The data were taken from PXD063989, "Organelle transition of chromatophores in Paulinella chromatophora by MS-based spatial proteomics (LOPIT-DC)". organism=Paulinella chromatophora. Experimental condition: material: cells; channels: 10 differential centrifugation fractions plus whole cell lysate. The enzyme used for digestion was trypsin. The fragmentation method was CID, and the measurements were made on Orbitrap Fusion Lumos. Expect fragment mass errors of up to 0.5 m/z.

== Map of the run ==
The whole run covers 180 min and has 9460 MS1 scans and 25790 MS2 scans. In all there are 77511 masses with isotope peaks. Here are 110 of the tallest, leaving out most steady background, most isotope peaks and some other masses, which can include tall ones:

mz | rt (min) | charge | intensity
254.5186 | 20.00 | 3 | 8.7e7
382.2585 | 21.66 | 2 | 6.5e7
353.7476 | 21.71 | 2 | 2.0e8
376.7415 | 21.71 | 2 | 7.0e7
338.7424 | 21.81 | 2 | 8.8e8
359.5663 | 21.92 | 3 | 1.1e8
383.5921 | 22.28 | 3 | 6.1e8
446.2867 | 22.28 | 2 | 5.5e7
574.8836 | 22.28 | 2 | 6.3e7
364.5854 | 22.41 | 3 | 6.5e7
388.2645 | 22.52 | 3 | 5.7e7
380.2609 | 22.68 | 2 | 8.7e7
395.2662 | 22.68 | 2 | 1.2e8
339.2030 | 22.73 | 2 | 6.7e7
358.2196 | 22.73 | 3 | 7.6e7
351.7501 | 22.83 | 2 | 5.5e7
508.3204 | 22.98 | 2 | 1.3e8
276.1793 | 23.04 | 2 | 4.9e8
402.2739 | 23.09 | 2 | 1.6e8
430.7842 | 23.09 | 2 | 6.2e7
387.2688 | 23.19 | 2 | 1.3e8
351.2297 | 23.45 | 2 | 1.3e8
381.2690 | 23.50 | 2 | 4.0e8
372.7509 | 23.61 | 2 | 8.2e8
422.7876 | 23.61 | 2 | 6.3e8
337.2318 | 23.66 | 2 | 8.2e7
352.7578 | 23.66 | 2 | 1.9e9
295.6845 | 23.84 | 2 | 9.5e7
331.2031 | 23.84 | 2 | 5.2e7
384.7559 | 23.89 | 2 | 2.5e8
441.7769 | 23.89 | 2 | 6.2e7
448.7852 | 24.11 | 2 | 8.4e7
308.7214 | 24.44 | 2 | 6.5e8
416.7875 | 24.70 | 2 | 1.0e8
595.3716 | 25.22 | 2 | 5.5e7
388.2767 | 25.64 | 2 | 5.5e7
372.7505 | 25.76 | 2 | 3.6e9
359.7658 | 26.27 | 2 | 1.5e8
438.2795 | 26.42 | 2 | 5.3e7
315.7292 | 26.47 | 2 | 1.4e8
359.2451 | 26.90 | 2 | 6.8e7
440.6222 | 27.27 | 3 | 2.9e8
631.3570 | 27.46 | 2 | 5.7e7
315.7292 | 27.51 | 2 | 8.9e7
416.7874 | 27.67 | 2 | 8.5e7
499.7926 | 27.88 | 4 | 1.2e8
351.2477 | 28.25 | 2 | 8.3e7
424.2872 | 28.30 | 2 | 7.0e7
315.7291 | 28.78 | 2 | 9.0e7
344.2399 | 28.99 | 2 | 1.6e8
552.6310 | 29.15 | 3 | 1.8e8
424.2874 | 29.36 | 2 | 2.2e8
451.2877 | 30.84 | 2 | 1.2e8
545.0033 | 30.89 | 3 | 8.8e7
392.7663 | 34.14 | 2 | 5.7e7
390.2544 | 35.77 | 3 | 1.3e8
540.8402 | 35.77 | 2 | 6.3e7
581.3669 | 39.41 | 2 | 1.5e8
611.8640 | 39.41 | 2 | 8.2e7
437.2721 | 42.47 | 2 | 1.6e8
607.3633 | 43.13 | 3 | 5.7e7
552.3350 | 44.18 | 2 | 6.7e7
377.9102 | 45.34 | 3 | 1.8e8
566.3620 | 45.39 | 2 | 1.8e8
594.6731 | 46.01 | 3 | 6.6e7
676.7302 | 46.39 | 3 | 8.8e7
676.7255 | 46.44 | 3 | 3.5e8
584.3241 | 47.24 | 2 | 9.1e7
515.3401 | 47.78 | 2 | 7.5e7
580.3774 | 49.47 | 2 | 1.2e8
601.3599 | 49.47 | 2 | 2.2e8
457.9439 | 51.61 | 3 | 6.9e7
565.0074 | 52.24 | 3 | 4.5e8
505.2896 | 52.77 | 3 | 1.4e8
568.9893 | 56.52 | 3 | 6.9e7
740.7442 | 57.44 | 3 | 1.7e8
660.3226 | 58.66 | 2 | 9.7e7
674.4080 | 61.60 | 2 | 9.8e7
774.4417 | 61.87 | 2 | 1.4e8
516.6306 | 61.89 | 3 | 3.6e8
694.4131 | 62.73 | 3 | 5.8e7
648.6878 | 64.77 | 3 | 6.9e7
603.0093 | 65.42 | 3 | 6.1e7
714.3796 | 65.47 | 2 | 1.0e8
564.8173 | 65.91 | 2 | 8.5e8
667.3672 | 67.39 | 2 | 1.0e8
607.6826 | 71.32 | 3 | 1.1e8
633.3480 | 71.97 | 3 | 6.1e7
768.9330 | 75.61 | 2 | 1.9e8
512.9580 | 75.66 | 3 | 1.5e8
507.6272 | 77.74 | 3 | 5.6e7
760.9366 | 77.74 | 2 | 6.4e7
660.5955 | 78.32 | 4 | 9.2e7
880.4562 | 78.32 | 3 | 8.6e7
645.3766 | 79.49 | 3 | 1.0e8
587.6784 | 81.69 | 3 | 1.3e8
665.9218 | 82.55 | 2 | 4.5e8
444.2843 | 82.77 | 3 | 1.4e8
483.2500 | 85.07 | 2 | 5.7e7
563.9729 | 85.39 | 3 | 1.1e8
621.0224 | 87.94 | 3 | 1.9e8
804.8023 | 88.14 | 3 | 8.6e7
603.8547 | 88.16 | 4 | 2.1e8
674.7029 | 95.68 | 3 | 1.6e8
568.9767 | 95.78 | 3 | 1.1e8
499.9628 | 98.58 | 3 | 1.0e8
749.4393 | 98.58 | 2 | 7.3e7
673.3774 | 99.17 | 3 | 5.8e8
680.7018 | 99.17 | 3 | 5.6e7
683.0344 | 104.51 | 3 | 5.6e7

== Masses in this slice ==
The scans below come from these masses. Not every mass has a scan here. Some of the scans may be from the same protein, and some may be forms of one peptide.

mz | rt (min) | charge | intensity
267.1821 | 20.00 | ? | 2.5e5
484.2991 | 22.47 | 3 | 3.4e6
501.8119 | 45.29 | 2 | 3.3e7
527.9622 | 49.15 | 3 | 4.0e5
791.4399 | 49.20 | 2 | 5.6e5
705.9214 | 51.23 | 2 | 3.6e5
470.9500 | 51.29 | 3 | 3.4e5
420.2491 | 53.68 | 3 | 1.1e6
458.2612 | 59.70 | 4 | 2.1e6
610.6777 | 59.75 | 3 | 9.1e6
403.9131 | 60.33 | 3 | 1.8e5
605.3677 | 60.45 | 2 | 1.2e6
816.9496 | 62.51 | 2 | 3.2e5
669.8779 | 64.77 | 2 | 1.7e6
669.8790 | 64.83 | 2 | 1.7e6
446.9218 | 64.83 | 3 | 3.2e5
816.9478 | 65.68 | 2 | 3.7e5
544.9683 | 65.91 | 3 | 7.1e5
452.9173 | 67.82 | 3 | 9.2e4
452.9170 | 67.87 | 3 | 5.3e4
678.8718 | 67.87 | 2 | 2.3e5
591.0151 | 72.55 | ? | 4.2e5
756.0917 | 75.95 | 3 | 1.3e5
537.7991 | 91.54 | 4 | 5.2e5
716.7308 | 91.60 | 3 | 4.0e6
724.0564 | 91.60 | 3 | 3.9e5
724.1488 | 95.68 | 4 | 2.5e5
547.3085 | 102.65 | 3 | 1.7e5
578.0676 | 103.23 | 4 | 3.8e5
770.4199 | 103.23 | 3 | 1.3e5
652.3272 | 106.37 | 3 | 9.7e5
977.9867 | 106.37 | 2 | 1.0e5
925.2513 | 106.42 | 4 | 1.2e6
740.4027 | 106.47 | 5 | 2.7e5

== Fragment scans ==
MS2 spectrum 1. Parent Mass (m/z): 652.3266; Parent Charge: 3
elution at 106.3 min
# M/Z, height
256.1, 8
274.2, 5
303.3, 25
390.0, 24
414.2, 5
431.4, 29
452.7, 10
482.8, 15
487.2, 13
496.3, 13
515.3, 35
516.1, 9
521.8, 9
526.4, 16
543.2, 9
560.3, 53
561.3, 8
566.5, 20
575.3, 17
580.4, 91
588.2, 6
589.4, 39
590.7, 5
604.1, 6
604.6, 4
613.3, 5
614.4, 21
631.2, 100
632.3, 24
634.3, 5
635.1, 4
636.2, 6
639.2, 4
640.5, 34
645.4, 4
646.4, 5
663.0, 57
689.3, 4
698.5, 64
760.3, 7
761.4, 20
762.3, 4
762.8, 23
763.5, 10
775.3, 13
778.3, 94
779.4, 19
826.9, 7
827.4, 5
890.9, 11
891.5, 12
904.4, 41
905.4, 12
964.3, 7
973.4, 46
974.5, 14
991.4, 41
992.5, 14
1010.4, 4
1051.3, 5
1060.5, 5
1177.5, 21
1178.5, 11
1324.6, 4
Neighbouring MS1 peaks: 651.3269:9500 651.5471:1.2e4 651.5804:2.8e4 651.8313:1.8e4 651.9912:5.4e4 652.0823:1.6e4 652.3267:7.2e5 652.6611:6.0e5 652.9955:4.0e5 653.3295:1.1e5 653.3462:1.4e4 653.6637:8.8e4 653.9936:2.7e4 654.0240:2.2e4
Candidate sequences:
- (tmt)-WVPYESWFAEQQR (confidence 99%)
Marked peaks: y2 = 303.3, y3 = 431.4, y4 = 560.3, y5 = 631.2, y6 = 778.3, y6²⁺ = 390.0, y7 = 964.3, y7²⁺ = 482.8, y8 = 1051.3, y8²⁺ = 526.4, y9²⁺ = 590.7, b2 = 515.3, b4 = 775.3, b5 = 904.4, b5²⁺ = 452.7, b6 = 991.4, b6²⁺ = 496.3, b7 = 1177.5, b7²⁺ = 589.4, b8 = 1324.6, b8²⁺ = 663.0, b9²⁺ = 698.5, b10²⁺ = 762.8, b11²⁺ = 826.9, b12²⁺ = 890.9, y3-NH3 = 414.2, y4-NH3 = 543.2, y5-H2O = 613.3, y6-H2O = 760.3, b6-H2O = 973.4, b7-H2O²⁺ = 580.4, b9-H2O²⁺ = 689.3, a2 or b6-H2O²⁺ = 487.2, y6-NH3 or y12-H2O²⁺ = 761.4, p-H2O³⁺ = 646.4, b2 M+1 = 516.1, y4 M+1 = 561.3, y5 M+1 = 632.3, y6 M+1 = 779.4, b5 M+1 = 905.4, b6-H2O M+1 = 974.5, b6 M+1 = 992.5, b7 M+1 = 1178.5

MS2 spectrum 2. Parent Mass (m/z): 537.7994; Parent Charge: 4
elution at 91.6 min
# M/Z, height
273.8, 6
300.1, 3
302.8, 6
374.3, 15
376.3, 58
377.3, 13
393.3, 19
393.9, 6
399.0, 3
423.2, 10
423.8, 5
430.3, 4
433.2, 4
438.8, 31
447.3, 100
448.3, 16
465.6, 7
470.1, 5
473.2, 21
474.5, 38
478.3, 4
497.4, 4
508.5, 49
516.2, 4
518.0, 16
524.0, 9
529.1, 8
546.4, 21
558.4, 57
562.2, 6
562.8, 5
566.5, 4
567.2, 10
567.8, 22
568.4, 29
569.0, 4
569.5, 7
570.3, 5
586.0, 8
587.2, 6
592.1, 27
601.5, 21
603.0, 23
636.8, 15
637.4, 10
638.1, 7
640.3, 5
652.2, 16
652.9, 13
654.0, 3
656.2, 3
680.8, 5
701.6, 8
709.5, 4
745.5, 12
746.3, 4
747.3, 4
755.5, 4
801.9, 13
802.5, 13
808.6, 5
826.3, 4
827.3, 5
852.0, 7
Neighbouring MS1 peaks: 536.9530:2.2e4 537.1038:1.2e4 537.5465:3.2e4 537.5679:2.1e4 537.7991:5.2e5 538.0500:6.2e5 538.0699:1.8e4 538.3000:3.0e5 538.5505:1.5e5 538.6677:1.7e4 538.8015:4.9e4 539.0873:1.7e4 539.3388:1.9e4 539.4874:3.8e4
Candidate sequences:
- (tmt)-VGSNC(cam)EASVAVGELVAK(tmt) (confidence 99%)
Marked peaks: y1 = 376.3, y2 = 447.3, y3 = 546.4, y8²⁺ = 508.5, y10²⁺ = 601.5, y11²⁺ = 636.8, y12²⁺ = 701.6, b3 = 473.2, b6²⁺ = 438.8, b7²⁺ = 474.5, b8²⁺ = 518.0, b9²⁺ = 567.2, b10²⁺ = 603.0, b13²⁺ = 745.5, b14²⁺ = 801.9, y1 M+1 = 377.3, y2 M+1 = 448.3

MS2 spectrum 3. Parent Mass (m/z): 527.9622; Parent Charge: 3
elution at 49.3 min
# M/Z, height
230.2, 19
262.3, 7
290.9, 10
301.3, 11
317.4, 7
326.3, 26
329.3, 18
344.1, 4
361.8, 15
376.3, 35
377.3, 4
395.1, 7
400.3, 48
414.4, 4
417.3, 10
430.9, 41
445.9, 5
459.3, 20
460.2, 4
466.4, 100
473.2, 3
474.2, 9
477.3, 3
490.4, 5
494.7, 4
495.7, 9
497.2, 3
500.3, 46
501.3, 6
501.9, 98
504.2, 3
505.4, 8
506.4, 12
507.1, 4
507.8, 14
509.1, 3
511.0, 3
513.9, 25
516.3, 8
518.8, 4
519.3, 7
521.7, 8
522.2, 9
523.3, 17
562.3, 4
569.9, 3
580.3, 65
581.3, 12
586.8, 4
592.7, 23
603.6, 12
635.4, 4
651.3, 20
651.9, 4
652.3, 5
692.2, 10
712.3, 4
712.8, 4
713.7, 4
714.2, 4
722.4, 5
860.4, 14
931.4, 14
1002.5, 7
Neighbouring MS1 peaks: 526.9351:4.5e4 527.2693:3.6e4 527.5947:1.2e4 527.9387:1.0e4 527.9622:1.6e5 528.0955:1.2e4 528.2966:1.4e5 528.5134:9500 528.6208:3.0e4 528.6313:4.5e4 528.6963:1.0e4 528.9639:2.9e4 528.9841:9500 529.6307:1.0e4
Candidate sequences:
- (tmt)-EYIGPAAAGM(ox)K(tmt) (confidence 99%)
Marked peaks: y1 = 376.3, y2 = 523.3, y3 = 580.3, y3²⁺ = 290.9, y4 = 651.3, y4²⁺ = 326.3, y5 = 722.4, y5²⁺ = 361.8, y7²⁺ = 445.9, y8²⁺ = 474.2, b2 = 522.2, b3 = 635.4, b4 = 692.2, b5²⁺ = 395.1, b6 = 860.4, b6²⁺ = 430.9, b7 = 931.4, b7²⁺ = 466.4, b8 = 1002.5, b8²⁺ = 501.9, y2-H2O = 505.4, y3-H2O = 562.3, b2-H2O = 504.2, y1 M+1 = 377.3, y3 M+1 = 581.3

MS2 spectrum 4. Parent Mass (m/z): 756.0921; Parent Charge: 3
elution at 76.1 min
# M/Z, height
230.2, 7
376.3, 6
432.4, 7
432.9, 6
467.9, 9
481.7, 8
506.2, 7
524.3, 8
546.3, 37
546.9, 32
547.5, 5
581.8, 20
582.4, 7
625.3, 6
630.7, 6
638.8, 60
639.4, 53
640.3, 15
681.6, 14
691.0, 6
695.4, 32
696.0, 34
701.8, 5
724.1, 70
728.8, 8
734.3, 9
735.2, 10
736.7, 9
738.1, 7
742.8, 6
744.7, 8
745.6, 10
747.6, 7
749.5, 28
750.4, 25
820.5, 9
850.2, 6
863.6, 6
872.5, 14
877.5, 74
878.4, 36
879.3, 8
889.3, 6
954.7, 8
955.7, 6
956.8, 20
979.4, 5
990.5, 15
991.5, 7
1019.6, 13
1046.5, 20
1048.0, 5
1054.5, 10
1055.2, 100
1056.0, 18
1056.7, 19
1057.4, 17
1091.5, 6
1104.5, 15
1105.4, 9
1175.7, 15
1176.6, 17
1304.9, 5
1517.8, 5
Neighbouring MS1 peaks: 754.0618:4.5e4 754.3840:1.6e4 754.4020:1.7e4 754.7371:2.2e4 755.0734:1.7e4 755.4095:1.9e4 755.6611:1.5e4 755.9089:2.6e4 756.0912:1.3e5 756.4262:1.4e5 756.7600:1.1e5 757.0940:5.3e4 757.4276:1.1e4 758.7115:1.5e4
Candidate sequences:
- (tmt)-EFK(tmt)VEANIGAPQVSYR (confidence 99%)
Marked peaks: y4 = 524.3, y6 = 749.5, y7 = 820.5, y8 = 877.5, y9 = 990.5, y10 = 1104.5, y11 = 1175.7, y12 = 1304.9, y15²⁺ = 954.7, b3 = 863.6, b3²⁺ = 432.4, b5 = 1091.5, b5²⁺ = 546.3, b7²⁺ = 638.8, b8²⁺ = 695.4, b9²⁺ = 724.1, b10 = 1517.8, b15²⁺ = 1046.5, b6²⁺ or y14-H2O³⁺ = 581.8, y8 M+1 = 878.4, y9 M+1 = 991.5, y10 M+1 = 1105.4

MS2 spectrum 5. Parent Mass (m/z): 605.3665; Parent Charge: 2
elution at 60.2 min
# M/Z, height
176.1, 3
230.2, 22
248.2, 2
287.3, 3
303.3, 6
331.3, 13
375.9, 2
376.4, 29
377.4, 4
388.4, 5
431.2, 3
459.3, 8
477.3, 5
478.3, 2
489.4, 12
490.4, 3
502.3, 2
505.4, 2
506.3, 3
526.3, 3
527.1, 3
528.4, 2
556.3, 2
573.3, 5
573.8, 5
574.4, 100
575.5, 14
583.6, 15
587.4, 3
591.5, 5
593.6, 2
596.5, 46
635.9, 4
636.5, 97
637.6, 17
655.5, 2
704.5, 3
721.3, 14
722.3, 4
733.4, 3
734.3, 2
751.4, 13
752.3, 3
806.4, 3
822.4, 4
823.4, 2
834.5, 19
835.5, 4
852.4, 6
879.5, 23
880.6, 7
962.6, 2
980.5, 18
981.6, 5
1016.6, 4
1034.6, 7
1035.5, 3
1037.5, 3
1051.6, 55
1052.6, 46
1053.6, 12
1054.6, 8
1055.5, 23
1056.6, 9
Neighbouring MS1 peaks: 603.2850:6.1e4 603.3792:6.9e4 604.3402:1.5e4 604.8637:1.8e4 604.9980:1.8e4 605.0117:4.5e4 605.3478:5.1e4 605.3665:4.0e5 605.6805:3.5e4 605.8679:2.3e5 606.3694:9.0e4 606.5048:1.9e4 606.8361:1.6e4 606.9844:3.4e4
Candidate sequences:
- (tmt)-TGADFLK(tmt) (confidence 99%)
Marked peaks: y2 = 489.4, y3 = 636.5, y4 = 751.4, y6 = 879.5, b1 = 331.3, b2 = 388.4, b3 = 459.3, b4 = 574.4, b5 = 721.3, b6 = 834.5, y4-H2O = 733.4, b4-H2O = 556.3, a1 = 303.3, a6 = 806.4, y1 or y4²⁺ = 376.4, p-H2O²⁺ = 596.5, y2 M+1 = 490.4, b4 M+1 = 575.5, y3 M+1 = 637.6, b5 M+1 = 722.3, y4 M+1 = 752.3, b6 M+1 = 835.5, y6 M+1 = 880.6

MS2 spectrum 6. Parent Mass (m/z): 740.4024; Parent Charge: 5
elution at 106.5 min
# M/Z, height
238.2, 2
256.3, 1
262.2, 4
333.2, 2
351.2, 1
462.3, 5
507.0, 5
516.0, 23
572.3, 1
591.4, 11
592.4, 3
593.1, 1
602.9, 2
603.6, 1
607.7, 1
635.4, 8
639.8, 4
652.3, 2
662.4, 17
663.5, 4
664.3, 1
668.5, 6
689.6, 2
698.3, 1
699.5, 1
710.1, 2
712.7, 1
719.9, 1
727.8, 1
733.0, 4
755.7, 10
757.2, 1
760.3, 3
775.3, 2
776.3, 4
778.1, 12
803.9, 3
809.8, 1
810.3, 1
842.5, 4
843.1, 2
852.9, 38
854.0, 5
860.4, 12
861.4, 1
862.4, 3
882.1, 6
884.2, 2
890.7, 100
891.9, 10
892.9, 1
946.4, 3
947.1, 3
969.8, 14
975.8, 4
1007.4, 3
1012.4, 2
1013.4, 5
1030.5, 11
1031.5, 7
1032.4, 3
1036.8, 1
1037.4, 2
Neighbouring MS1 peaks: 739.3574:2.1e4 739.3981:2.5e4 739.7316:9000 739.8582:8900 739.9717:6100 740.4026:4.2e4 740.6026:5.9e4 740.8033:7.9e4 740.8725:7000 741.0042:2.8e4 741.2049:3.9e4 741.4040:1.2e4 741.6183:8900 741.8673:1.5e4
Candidate sequences:
- (tmt)-AFIYK(tmt)DDLGK(tmt)DIEETEIPASLAEEASR (confidence 99%)
Marked peaks: y2 = 262.2, y4 = 462.3, y5 = 591.4, y6 = 662.4, y8 = 862.4, y10 = 1030.5, y10²⁺ = 516.0, b16³⁺ = 852.9, b17³⁺ = 890.7, y5 M+1 = 592.4, y6 M+1 = 663.5, y10 M+1 = 1031.5

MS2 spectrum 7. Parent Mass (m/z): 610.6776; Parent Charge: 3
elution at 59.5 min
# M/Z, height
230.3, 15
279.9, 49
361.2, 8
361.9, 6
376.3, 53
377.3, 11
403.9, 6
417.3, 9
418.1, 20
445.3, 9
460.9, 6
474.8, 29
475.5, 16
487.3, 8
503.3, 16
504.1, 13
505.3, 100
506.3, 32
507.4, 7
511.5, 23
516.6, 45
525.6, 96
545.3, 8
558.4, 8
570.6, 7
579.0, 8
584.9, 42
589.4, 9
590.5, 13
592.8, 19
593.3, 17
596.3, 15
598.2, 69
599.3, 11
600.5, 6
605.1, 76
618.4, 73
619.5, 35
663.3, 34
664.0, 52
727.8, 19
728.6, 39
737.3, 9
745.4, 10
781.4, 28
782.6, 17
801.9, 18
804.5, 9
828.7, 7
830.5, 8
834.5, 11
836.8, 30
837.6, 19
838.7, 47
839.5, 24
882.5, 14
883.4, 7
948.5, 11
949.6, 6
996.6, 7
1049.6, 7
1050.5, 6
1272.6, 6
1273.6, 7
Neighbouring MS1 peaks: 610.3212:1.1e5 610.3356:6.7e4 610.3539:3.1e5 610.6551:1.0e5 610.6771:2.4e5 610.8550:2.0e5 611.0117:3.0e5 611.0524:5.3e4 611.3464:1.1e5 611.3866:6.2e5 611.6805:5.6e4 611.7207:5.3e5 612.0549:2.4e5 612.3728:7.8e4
Candidate sequences:
- (tmt)-RGDYINTYLEK(tmt) (confidence 99%)
Marked peaks: y1 = 376.3, y2 = 505.3, y3 = 618.4, y4 = 781.4, y5 = 882.5, y6 = 996.6, y8 = 1272.6, b3 = 558.4, b3²⁺ = 279.9, b4²⁺ = 361.2, b5 = 834.5, b5²⁺ = 418.1, b6 = 948.5, b6²⁺ = 474.8, b7 = 1049.6, b7²⁺ = 525.6, b9²⁺ = 663.3, b10²⁺ = 727.8, y2-H2O = 487.3, p-H2O³⁺ = 605.1, y1 M+1 = 377.3, y2 M+1 = 506.3, y3 M+1 = 619.5, y4 M+1 = 782.6, y5 M+1 = 883.4, b6 M+1 = 949.6

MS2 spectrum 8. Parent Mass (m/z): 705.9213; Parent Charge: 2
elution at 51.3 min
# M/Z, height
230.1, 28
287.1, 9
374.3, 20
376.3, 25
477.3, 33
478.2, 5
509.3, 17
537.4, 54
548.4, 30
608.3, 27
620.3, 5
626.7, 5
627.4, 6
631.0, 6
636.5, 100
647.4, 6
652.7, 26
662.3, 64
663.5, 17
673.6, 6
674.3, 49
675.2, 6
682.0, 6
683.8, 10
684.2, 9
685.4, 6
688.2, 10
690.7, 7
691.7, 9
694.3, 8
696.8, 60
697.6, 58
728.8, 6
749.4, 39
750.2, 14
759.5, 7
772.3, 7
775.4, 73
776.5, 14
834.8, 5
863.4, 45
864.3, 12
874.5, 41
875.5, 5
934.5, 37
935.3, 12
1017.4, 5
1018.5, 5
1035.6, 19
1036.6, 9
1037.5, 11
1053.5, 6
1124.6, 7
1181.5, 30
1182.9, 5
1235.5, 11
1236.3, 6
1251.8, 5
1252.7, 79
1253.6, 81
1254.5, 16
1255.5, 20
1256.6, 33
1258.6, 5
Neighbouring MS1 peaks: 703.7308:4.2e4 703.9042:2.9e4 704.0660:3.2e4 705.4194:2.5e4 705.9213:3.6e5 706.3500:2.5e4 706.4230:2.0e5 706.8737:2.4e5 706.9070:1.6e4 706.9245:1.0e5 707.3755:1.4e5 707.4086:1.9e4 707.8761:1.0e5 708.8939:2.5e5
Candidate sequences:
- (tmt)-GSYVLNATK(tmt) (confidence 99%)
Marked peaks: y1 = 376.3, y2 = 477.3, y3 = 548.4, y4 = 662.3, y5 = 775.4, y6 = 874.5, y7 = 1037.5, y8 = 1124.6, b1 = 287.1, b2 = 374.3, b3 = 537.4, b4 = 636.5, b5 = 749.4, b6 = 863.4, b7 = 934.5, b8 = 1035.6, b8-NH3 = 1018.5, a3 = 509.3, a4 = 608.3, p-H2O²⁺ = 696.8, y2 M+1 = 478.2, y4 M+1 = 663.5, b5 M+1 = 750.2, y5 M+1 = 776.5, b6 M+1 = 864.3, y6 M+1 = 875.5, b7 M+1 = 935.3, b8 M+1 = 1036.6

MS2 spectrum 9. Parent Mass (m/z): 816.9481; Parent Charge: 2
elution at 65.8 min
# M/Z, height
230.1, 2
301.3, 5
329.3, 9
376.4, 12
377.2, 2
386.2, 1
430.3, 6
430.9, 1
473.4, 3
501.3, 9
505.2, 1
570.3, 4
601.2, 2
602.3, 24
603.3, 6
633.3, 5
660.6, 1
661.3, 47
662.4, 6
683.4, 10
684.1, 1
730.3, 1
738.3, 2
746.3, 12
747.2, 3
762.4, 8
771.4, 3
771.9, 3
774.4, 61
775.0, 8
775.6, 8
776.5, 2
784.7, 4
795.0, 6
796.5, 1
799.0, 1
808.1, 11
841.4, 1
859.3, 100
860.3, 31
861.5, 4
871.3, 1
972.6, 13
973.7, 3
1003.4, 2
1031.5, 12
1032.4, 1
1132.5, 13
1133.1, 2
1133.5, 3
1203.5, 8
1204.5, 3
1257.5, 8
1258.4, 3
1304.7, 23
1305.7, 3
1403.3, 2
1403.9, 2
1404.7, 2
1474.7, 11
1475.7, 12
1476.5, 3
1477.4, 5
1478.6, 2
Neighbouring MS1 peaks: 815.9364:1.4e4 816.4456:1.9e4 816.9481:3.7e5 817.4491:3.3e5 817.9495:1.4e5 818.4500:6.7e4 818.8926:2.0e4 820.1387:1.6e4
Candidate sequences:
- (tmt)-VTAC(cam)IPC(cam)PEK(tmt) (confidence 99%)
Marked peaks: y1 = 376.4, y2 = 505.2, y3 = 602.3, y4 = 762.4, y5 = 859.3, y6 = 972.6, y7 = 1132.5, y8 = 1203.5, y9 = 1304.7, b1 = 329.3, b2 = 430.3, b3 = 501.3, b4 = 661.3, b5 = 774.4, b7 = 1031.5, b9 = 1257.5, y5-H2O = 841.4, a1 = 301.3, a3 = 473.4, a4 = 633.3, a5 = 746.3, p-H2O²⁺ = 808.1, y1 M+1 = 377.2, y3 M+1 = 603.3, b4 M+1 = 662.4, y5 M+1 = 860.3, y6 M+1 = 973.7, b7 M+1 = 1032.4, y8 M+1 = 1204.5, b9 M+1 = 1258.4, y9 M+1 = 1305.7

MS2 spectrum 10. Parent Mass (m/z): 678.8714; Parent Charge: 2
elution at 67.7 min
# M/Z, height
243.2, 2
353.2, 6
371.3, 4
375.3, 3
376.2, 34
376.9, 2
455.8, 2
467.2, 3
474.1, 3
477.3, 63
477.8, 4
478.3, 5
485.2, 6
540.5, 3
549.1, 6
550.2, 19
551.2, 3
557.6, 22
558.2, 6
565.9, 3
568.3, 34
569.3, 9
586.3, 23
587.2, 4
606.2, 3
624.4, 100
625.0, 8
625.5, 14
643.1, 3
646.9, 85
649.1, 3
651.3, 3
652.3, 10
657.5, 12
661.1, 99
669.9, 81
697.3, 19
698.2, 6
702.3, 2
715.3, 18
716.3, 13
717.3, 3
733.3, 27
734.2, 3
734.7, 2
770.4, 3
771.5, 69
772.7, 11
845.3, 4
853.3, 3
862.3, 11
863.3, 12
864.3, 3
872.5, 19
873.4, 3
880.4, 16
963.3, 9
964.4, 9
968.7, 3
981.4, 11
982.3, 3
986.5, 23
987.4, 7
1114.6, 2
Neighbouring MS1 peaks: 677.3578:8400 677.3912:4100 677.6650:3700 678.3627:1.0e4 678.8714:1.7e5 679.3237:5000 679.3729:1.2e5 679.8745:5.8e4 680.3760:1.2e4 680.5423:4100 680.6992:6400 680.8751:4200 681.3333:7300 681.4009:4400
Candidate sequences:
- ELQNTFFTK(tmt) (confidence 99%)
Marked peaks: y1 = 376.2, y2 = 477.3, y3 = 624.4, y4 = 771.5, y5 = 872.5, y6 = 986.5, y7 = 1114.6, b2 = 243.2, b3 = 371.3, b4 = 485.2, b5 = 586.3, b6 = 733.3, b7 = 880.4, b8 = 981.4, y3-H2O = 606.2, b3-H2O = 353.2, b4-H2O = 467.2, b5-H2O = 568.3, b6-H2O = 715.3, b7-H2O = 862.3, b7-NH3 = 863.3, b8-H2O = 963.3, b8-NH3 = 964.4, p-H2O²⁺ = 669.9, b5-H2O M+1 = 569.3, b5 M+1 = 587.2, b6 M+1 = 734.2, b7-NH3 M+1 = 864.3, y5 M+1 = 873.4, b8 M+1 = 982.3, y6 M+1 = 987.4

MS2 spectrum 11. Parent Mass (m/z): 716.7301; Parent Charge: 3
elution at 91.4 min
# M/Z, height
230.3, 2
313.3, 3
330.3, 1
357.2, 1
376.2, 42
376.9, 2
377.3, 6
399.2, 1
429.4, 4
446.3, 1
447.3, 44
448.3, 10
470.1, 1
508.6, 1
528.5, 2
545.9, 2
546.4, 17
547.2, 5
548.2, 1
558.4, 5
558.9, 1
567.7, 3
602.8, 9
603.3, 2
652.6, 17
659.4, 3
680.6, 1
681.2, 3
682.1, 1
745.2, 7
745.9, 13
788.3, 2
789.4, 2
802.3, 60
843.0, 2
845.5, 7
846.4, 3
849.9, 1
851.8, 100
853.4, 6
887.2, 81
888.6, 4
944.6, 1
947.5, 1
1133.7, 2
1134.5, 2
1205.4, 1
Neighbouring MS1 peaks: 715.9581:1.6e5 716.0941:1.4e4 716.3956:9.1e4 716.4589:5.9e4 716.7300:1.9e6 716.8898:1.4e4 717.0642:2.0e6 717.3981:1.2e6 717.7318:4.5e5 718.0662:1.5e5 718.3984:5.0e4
The same neutral mass as scan 2, at another charge and at about the same time. Recurring here: that scan's b10²⁺, b13²⁺, b14²⁺, y1, y2 and y3.
Candidate sequences:
- (tmt)-VGSNC(cam)EASVAVGELVAK(tmt) (confidence 99%)
Marked peaks: y1 = 376.2, y2 = 447.3, y3 = 546.4, y4 = 659.4, y6 = 845.5, b10²⁺ = 602.8, b11²⁺ = 652.6, b13²⁺ = 745.2, b14²⁺ = 802.3, b15²⁺ = 851.8, b16²⁺ = 887.2, y3-H2O = 528.5, y2 M+1 = 448.3, y3 M+1 = 547.2, y6 M+1 = 846.4

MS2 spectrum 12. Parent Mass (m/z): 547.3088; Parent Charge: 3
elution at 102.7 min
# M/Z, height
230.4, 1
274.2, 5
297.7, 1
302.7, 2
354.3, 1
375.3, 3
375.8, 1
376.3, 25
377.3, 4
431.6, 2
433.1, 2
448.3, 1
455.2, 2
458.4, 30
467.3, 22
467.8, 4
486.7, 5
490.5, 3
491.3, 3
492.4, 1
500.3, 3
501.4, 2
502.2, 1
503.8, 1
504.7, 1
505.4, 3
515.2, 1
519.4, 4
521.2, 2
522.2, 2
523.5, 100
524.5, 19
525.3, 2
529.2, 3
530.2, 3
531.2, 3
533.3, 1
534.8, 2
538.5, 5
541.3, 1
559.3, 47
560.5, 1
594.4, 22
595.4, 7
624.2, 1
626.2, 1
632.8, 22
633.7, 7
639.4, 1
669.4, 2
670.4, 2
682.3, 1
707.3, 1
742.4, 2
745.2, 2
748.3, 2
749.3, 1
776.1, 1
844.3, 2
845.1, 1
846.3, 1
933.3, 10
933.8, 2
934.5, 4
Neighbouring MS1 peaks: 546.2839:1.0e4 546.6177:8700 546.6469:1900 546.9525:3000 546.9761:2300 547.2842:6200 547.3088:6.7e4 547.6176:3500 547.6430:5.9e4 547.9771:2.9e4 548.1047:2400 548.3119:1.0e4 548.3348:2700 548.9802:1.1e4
Candidate sequences:
- (tmt)-DDAPFSALAFK(tmt) (confidence 99%)
Marked peaks: y1 = 376.3, y2 = 523.5, y3 = 594.4, b7 = 933.3, b7²⁺ = 467.3, b9²⁺ = 559.3, b10²⁺ = 632.8, y2-H2O = 505.4, b6-H2O = 844.3, b7-H2O²⁺ = 458.4, y1 M+1 = 377.3, y2 M+1 = 524.5, y3 M+1 = 595.4

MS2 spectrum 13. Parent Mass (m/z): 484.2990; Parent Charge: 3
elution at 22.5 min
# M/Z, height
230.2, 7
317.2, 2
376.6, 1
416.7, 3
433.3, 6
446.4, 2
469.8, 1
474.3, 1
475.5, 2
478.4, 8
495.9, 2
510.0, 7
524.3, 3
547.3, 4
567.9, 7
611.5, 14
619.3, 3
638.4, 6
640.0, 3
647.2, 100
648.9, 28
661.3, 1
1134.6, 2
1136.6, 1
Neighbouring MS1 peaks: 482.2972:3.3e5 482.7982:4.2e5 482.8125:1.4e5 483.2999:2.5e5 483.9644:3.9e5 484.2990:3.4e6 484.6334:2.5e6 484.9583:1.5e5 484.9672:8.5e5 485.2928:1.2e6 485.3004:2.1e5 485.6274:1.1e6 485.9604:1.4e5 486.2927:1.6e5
Candidate sequences:
- (tmt)-SSAK(tmt)GEGK(tmt) (confidence 99%)
Marked peaks: y2 = 433.3, y4 = 619.3, y6²⁺ = 524.3, y7²⁺ = 567.9, b1 = 317.2, b3 = 475.5, b4²⁺ = 416.7, b6²⁺ = 510.0, p-H2O³⁺ = 478.4

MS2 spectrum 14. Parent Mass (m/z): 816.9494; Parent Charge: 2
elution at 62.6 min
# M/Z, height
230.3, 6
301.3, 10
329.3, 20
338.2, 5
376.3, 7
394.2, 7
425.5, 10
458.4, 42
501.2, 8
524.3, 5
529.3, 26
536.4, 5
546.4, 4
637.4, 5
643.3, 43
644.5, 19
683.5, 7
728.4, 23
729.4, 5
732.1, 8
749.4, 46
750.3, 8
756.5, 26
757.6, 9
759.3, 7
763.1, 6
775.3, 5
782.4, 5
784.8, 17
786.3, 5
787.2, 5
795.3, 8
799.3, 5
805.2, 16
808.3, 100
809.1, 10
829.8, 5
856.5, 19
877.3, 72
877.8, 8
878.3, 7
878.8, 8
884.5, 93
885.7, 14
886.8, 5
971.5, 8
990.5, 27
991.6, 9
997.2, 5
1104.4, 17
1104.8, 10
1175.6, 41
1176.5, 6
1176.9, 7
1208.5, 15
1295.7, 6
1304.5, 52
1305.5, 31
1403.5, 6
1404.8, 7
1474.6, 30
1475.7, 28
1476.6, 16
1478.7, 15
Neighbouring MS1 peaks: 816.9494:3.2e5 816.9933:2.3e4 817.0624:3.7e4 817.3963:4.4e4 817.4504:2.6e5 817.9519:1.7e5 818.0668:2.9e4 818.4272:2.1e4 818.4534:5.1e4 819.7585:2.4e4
Compared with scan 4, this peptide measures about 633.37 Da lighter. Recurring here: that scan's y4, y6, y8, y9, y10, y11 and y12. Moved by the same mass: that scan's b5 to 458.4 (b2 here), b10 to 884.5 (b7 here).
Candidate sequences:
- (tmt)-VEANIGAPQVSYR (confidence 99%)
Marked peaks: y2 = 338.2, y3 = 425.5, y4 = 524.3, y6 = 749.4, y8 = 877.3, y9 = 990.5, y10 = 1104.4, y11 = 1175.6, y12 = 1304.5, b1 = 329.3, b2 = 458.4, b3 = 529.3, b4 = 643.3, b5 = 756.5, b7 = 884.5, b10 = 1208.5, b11 = 1295.7, b6-H2O = 795.3, a1 = 301.3, a3 = 501.2, a5 = 728.4, a7 = 856.5, p-H2O²⁺ = 808.3, b4 M+1 = 644.5, y6 M+1 = 750.3, b5 M+1 = 757.6, b7 M+1 = 885.7, y9 M+1 = 991.6, y11 M+1 = 1176.5, y12 M+1 = 1305.5

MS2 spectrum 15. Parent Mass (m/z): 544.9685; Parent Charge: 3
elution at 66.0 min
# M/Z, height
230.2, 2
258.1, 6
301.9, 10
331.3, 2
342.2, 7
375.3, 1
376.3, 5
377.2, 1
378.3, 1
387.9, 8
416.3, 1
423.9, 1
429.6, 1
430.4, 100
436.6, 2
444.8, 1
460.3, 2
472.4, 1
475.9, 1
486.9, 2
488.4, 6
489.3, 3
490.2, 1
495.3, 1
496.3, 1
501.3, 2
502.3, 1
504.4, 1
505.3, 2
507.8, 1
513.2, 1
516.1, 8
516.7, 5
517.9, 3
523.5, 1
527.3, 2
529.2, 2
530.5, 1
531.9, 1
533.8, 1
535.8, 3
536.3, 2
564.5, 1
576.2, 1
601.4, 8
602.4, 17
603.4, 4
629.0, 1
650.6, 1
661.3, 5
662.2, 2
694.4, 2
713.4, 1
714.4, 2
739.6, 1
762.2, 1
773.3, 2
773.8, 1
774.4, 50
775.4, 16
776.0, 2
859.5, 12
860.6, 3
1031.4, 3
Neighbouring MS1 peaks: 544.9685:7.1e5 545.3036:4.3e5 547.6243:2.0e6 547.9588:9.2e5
Same neutral mass as scan 9, in a different charge state and at about the same time. The peaks in common include scan 9's b4, b5, b7, y1, y3 and y5.
Candidate sequences:
- (tmt)-VTAC(cam)IPC(cam)PEK(tmt) (confidence 99%)
Marked peaks: y1 = 376.3, y3 = 602.4, y3²⁺ = 301.9, y5 = 859.5, y5²⁺ = 430.4, b4 = 661.3, b4²⁺ = 331.3, b5 = 774.4, b5²⁺ = 387.9, b7 = 1031.4, b7²⁺ = 516.1, y2-NH3 = 488.4, y1 M+1 = 377.2, y3 M+1 = 603.4, b4 M+1 = 662.2, b5 M+1 = 775.4, y5 M+1 = 860.6

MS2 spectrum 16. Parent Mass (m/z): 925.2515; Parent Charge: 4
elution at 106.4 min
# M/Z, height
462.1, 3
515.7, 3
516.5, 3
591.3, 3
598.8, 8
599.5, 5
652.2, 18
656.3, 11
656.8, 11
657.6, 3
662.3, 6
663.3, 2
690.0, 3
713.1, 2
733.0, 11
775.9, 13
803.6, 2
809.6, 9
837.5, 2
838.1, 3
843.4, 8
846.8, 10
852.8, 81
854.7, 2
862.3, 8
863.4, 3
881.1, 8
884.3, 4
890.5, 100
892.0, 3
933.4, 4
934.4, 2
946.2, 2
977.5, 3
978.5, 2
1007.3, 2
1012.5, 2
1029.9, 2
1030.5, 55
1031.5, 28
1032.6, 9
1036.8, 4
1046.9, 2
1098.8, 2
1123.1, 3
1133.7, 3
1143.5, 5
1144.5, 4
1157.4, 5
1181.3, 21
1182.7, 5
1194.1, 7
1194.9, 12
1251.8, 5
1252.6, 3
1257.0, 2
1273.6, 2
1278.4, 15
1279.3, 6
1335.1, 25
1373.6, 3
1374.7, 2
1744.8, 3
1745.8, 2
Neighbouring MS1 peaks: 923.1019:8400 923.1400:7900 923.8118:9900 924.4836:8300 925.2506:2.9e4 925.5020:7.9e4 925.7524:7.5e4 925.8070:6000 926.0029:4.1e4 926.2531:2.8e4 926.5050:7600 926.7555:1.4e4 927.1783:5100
The same neutral mass as scan 6, in a different charge state and at about the same time. Shared peaks include that scan's b16³⁺, b17³⁺, y4, y5, y6, y8, y10 and y10²⁺.
Candidate sequences:
- (tmt)-AFIYK(tmt)DDLGK(tmt)DIEETEIPASLAEEASR (confidence 99%)
Marked peaks: y4 = 462.1, y5 = 591.3, y6 = 662.3, y8 = 862.3, y9 = 933.4, y10 = 1030.5, y10²⁺ = 515.7, y11 = 1143.5, y13 = 1373.6, y16 = 1744.8, y20²⁺ = 1194.1, y21²⁺ = 1251.8, b6²⁺ = 598.8, b7²⁺ = 656.3, b11²⁺ = 977.5, b13³⁺ = 733.0, b14³⁺ = 775.9, b15³⁺ = 809.6, b16²⁺ = 1278.4, b16³⁺ = 852.8, b17²⁺ = 1335.1, b17³⁺ = 890.5, b16-H2O³⁺ or b16-NH3³⁺ = 846.8, y6 M+1 = 663.3, y8 M+1 = 863.4, y9 M+1 = 934.4, y10 M+1 = 1031.5, y11 M+1 = 1144.5, y13 M+1 = 1374.7, y16 M+1 = 1745.8

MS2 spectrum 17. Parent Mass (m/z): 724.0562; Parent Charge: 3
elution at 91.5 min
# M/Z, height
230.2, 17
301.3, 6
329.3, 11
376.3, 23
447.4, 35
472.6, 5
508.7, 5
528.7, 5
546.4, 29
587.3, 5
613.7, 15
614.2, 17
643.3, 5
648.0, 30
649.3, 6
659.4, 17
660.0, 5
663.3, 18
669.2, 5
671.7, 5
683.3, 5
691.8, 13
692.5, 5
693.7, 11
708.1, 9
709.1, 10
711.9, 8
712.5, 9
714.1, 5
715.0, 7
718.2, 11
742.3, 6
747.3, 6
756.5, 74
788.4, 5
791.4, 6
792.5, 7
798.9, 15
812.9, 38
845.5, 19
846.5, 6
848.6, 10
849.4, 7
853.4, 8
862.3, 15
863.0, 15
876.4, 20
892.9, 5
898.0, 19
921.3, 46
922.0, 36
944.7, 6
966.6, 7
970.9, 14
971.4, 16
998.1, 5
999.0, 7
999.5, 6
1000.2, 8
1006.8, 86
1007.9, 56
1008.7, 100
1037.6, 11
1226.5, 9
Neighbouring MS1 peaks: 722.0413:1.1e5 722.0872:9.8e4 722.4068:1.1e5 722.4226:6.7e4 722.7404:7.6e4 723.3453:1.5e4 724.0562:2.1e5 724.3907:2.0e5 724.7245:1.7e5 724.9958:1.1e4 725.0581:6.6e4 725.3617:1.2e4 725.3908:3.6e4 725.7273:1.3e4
Against scan 2, this peptide measures about 21.98 Da heavier. The peaks in common include scan 2's y1, y2 and y3. Shifted by that mass, divided by the ion's charge: scan 2's b8²⁺ to 528.7, b10²⁺ to 614.2, b13²⁺ to 756.5, b14²⁺ to 812.9, y12²⁺ to 712.5.
Candidate sequences:
- (tmt)-VGSNC(cam)EASVAVGELVAK(tmt) + a sodium ion in place of a proton (+21.982 Da) (site open) (confidence 90%)
Marked peaks: y1 = 376.3, y2 = 447.4, y3 = 546.4, y4 = 659.4, y5 = 788.4, y6 = 845.5, y7 = 944.7, y12²⁺ = 712.5, y13²⁺ = 792.5, y15²⁺ = 892.9, y16²⁺ = 921.3, b1 = 329.3, b4 = 587.3, b8²⁺ = 528.7, b10 = 1226.5, b10²⁺ = 614.2, b11²⁺ = 663.3, b12²⁺ = 691.8, b13²⁺ = 756.5, b14²⁺ = 812.9, b15²⁺ = 862.3, b16²⁺ = 898.0, b15-H2O²⁺ = 853.4, a1 = 301.3, p-H2O³⁺ = 718.2, y6 M+1 = 846.5

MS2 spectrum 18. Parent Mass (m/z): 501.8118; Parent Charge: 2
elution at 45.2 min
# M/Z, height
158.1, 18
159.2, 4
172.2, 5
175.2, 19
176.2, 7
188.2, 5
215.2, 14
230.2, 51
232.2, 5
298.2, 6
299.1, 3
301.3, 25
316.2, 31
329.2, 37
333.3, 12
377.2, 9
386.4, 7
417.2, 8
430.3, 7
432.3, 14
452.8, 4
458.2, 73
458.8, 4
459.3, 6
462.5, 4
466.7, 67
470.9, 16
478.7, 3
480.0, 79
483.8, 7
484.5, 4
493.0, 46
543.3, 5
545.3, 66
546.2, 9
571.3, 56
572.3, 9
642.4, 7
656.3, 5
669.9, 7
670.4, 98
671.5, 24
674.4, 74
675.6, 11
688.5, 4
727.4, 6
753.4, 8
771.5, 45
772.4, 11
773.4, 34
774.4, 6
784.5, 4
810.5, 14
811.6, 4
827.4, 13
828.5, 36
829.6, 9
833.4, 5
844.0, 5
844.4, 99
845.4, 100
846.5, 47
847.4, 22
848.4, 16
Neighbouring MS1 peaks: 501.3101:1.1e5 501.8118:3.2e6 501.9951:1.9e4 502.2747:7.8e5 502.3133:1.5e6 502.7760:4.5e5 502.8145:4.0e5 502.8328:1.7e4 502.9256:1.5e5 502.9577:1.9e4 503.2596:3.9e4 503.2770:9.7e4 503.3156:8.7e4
Candidate sequences:
- (tmt)-VELVTGR (confidence 95%)
Marked peaks: y1 = 175.2, y2 = 232.2, y3 = 333.3, y4 = 432.3, y5 = 545.3, y6 = 674.4, b1 = 329.2, b2 = 458.2, b3 = 571.3, b4 = 670.4, b5 = 771.5, b6 = 828.5, y1-NH3 = 158.1, y2-NH3 = 215.2, y6-H2O = 656.3, b5-H2O = 753.4, b6-H2O = 810.5, a1 = 301.3, a2 = 430.3, a3 = 543.3, a4 = 642.4, p-H2O²⁺ = 493.0, y5 M+1 = 546.2, b3 M+1 = 572.3, b4 M+1 = 671.5, y6 M+1 = 675.6, b5 M+1 = 772.4, b6-H2O M+1 = 811.6, b6 M+1 = 829.6

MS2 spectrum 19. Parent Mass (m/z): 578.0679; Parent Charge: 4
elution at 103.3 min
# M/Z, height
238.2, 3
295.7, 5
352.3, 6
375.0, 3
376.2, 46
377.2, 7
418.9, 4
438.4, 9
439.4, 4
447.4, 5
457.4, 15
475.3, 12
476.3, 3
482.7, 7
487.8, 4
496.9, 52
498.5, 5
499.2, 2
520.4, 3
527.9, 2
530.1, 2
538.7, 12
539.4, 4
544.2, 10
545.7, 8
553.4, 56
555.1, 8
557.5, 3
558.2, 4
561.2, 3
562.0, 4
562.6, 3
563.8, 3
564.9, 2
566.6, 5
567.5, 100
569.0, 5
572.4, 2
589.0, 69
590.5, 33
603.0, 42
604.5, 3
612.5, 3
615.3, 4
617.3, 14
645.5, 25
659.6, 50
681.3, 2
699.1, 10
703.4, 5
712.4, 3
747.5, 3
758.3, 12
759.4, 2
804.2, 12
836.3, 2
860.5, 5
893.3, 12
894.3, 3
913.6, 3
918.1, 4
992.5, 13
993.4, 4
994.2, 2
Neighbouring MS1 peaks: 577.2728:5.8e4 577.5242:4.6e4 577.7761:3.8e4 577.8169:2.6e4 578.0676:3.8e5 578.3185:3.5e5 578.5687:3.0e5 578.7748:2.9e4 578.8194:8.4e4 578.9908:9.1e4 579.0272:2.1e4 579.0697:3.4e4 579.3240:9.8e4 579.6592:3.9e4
Candidate sequences:
- (tmt)-ETC(cam)ESGVIAGYPLIDVK(tmt) (confidence 99%)
Marked peaks: y1 = 376.2, y2 = 475.3, y3 = 590.5, y4 = 703.4, y6 = 913.6, y7²⁺ = 538.7, y8²⁺ = 567.5, y9²⁺ = 603.0, y10²⁺ = 659.6, b5 = 836.3, b6 = 893.3, b7 = 992.5, b7²⁺ = 496.9, b8²⁺ = 553.4, b9²⁺ = 589.0, b10²⁺ = 617.3, b11²⁺ = 699.1, b13²⁺ = 804.2, y3-H2O = 572.4, b8-H2O²⁺ = 544.2, y6²⁺ or y2-H2O = 457.4, y1 M+1 = 377.2, y2 M+1 = 476.3, b6 M+1 = 894.3, b7 M+1 = 993.4

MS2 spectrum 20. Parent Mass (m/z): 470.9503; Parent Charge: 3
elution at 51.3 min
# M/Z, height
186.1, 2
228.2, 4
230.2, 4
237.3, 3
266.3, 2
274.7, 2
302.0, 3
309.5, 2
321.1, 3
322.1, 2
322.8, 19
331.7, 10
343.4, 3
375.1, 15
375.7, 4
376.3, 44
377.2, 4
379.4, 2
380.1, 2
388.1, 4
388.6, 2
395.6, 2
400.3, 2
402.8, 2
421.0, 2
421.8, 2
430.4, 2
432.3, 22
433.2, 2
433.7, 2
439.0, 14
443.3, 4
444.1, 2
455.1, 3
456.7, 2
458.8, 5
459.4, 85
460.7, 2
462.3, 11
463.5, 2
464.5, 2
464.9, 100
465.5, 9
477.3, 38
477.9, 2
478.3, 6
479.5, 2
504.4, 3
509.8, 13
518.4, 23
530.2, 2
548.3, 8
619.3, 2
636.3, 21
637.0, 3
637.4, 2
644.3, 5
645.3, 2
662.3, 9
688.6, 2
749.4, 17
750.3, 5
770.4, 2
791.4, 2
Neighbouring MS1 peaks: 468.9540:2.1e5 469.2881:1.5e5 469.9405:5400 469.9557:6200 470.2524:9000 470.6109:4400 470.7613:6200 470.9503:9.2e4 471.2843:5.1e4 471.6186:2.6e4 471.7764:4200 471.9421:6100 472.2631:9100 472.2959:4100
The same neutral mass as scan 8, at another charge and at about the same time. Shared peaks include scan 8's b4, b5, y1, y2, y3 and y4.
Candidate sequences:
- (tmt)-GSYVLNATK(tmt) (confidence 98%)
Marked peaks: y1 = 376.3, y2 = 477.3, y3 = 548.3, y4 = 662.3, y4²⁺ = 331.7, y5²⁺ = 388.1, b4 = 636.3, b5 = 749.4, b5²⁺ = 375.1, b6²⁺ = 432.3, b8²⁺ = 518.4, y4-H2O = 644.3, y4-H2O²⁺ = 322.8, p-H2O³⁺ = 464.9, y1 M+1 = 377.2, b5 M+1 = 750.3

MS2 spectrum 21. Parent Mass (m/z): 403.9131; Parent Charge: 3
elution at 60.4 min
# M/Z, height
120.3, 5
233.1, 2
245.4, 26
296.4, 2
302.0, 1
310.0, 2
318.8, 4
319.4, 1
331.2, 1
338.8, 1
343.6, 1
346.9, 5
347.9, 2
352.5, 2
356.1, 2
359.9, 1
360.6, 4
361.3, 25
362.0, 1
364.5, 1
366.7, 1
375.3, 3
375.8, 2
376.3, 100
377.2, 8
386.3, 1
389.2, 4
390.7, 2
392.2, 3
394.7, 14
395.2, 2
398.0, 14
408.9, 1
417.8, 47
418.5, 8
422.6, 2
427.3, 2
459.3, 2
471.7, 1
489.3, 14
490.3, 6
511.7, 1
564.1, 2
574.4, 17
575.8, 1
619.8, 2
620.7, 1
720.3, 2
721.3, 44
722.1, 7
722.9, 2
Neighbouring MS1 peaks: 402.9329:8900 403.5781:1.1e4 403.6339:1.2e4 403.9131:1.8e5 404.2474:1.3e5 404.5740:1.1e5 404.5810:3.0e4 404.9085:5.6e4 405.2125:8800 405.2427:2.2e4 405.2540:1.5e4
Same neutral mass as scan 5, in a different charge state and at about the same time. Recurring here: that scan's b4, b5 and y2.
Candidate sequences:
- (tmt)-TGADFLK(tmt) (confidence 95%)
Marked peaks: y2 = 489.3, y2²⁺ = 245.4, y3²⁺ = 318.8, b4 = 574.4, b5 = 721.3, b5²⁺ = 361.3, b6²⁺ = 417.8, y1 or y4²⁺ = 376.3, p-H2O³⁺ = 398.0, imm. F = 120.3, y2 M+1 = 490.3, b5 M+1 = 722.1

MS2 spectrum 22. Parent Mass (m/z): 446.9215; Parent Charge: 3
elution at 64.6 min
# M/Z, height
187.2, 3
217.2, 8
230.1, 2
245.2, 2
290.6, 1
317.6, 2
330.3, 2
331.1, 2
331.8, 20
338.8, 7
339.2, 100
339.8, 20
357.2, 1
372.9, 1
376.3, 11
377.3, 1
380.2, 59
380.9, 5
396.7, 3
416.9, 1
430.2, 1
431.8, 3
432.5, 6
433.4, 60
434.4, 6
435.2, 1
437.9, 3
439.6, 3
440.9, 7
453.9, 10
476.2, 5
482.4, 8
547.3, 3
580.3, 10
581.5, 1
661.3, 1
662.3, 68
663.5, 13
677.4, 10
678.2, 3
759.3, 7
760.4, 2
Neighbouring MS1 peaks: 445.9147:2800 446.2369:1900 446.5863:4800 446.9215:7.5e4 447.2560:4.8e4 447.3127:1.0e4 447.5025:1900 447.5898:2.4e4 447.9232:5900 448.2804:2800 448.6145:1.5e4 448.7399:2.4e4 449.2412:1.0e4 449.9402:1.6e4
Candidate sequences:
- (tmt)-VM(ox)ADPFGK(tmt) (confidence 99%)
Marked peaks: y1 = 376.3, y2 = 433.4, y2²⁺ = 217.2, y3 = 580.3, y4 = 677.4, y4²⁺ = 339.2, y5²⁺ = 396.7, y6²⁺ = 432.5, b2 = 476.2, b3 = 547.3, b4 = 662.3, b4²⁺ = 331.8, b5 = 759.3, b5²⁺ = 380.2, b6²⁺ = 453.9, b7²⁺ = 482.4, p-H2O³⁺ = 440.9, y1 M+1 = 377.3, y2 M+1 = 434.4, y3 M+1 = 581.5, b4 M+1 = 663.5, y4 M+1 = 678.2, b5 M+1 = 760.4

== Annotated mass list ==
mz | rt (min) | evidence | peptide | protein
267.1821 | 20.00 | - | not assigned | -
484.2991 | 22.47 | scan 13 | (tmt)-SSAK(tmt)GEGK(tmt) | fus
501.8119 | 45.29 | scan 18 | (tmt)-VELVTGR | apcC
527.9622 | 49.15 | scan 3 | (tmt)-EYIGPAAAGM(ox)K(tmt) | fus
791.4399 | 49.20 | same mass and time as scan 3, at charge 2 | (tmt)-EYIGPAAAGM(ox)K(tmt) | fus
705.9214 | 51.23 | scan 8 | (tmt)-GSYVLNATK(tmt) | fus
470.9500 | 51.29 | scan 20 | (tmt)-GSYVLNATK(tmt) | fus
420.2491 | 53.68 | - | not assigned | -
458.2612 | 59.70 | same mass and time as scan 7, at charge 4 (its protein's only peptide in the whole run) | (tmt)-RGDYINTYLEK(tmt) | sodB (rests on one peptide)
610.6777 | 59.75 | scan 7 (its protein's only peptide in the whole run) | (tmt)-RGDYINTYLEK(tmt) | sodB (rests on one peptide)
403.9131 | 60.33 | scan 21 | (tmt)-TGADFLK(tmt) | fus
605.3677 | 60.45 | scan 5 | (tmt)-TGADFLK(tmt) | fus
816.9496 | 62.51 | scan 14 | (tmt)-VEANIGAPQVSYR | fus
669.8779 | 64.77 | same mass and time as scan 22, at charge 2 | (tmt)-VM(ox)ADPFGK(tmt) | fus
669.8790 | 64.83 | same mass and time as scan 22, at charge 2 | (tmt)-VM(ox)ADPFGK(tmt) | fus
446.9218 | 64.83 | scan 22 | (tmt)-VM(ox)ADPFGK(tmt) | fus
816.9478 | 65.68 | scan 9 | (tmt)-VTAC(cam)IPC(cam)PEK(tmt) | apcC
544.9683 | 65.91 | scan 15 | (tmt)-VTAC(cam)IPC(cam)PEK(tmt) | apcC
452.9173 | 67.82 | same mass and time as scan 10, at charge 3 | ELQNTFFTK(tmt) | apcC
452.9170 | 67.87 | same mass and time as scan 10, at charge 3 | ELQNTFFTK(tmt) | apcC
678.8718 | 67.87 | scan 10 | ELQNTFFTK(tmt) | apcC
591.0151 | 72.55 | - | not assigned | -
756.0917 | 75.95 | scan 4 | (tmt)-EFK(tmt)VEANIGAPQVSYR | fus
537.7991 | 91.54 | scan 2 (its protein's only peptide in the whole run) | (tmt)-VGSNC(cam)EASVAVGELVAK(tmt) | rpl18 (rests on one peptide)
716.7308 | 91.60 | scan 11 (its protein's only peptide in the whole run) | (tmt)-VGSNC(cam)EASVAVGELVAK(tmt) | rpl18 (rests on one peptide)
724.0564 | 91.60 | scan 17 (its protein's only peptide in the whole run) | (tmt)-VGSNC(cam)EASVAVGELVAK(tmt) with a sodium ion in place of a proton (+21.982 Da) (unlocalised) | rpl18 (rests on one peptide)
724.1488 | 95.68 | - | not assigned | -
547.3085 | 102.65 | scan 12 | (tmt)-DDAPFSALAFK(tmt) | fus
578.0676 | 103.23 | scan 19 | (tmt)-ETC(cam)ESGVIAGYPLIDVK(tmt) | fus
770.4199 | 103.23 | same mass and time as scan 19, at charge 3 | (tmt)-ETC(cam)ESGVIAGYPLIDVK(tmt) | fus
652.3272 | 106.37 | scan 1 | (tmt)-WVPYESWFAEQQR | apcC
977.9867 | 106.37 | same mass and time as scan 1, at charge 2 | (tmt)-WVPYESWFAEQQR | apcC
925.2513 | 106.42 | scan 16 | (tmt)-AFIYK(tmt)DDLGK(tmt)DIEETEIPASLAEEASR | fus
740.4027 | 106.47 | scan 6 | (tmt)-AFIYK(tmt)DDLGK(tmt)DIEETEIPASLAEEASR | fus

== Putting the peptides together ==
- Scans 1, 9, 10, 15 and 18: 4 peptides of Phycobilisome 7.8 kDa linker polypeptide, allophycocyanin-associated, core (apcC, B1X3X5, Paulinella chromatophora). These scans cover residues 6-15, 21-42 and 53-59 of its 66 residues.
- Scans 3, 4, 5, 6, 8, 12, 13, 14, 16, 19, 20, 21 and 22: 10 peptides of Elongation factor G, mitochondrial (fus, B1X4W7, Paulinella chromatophora). These scans cover residues 140-146, 183-209, 303-321, 335-343, 465-480, 485-492 and 533-560 of its 691 residues.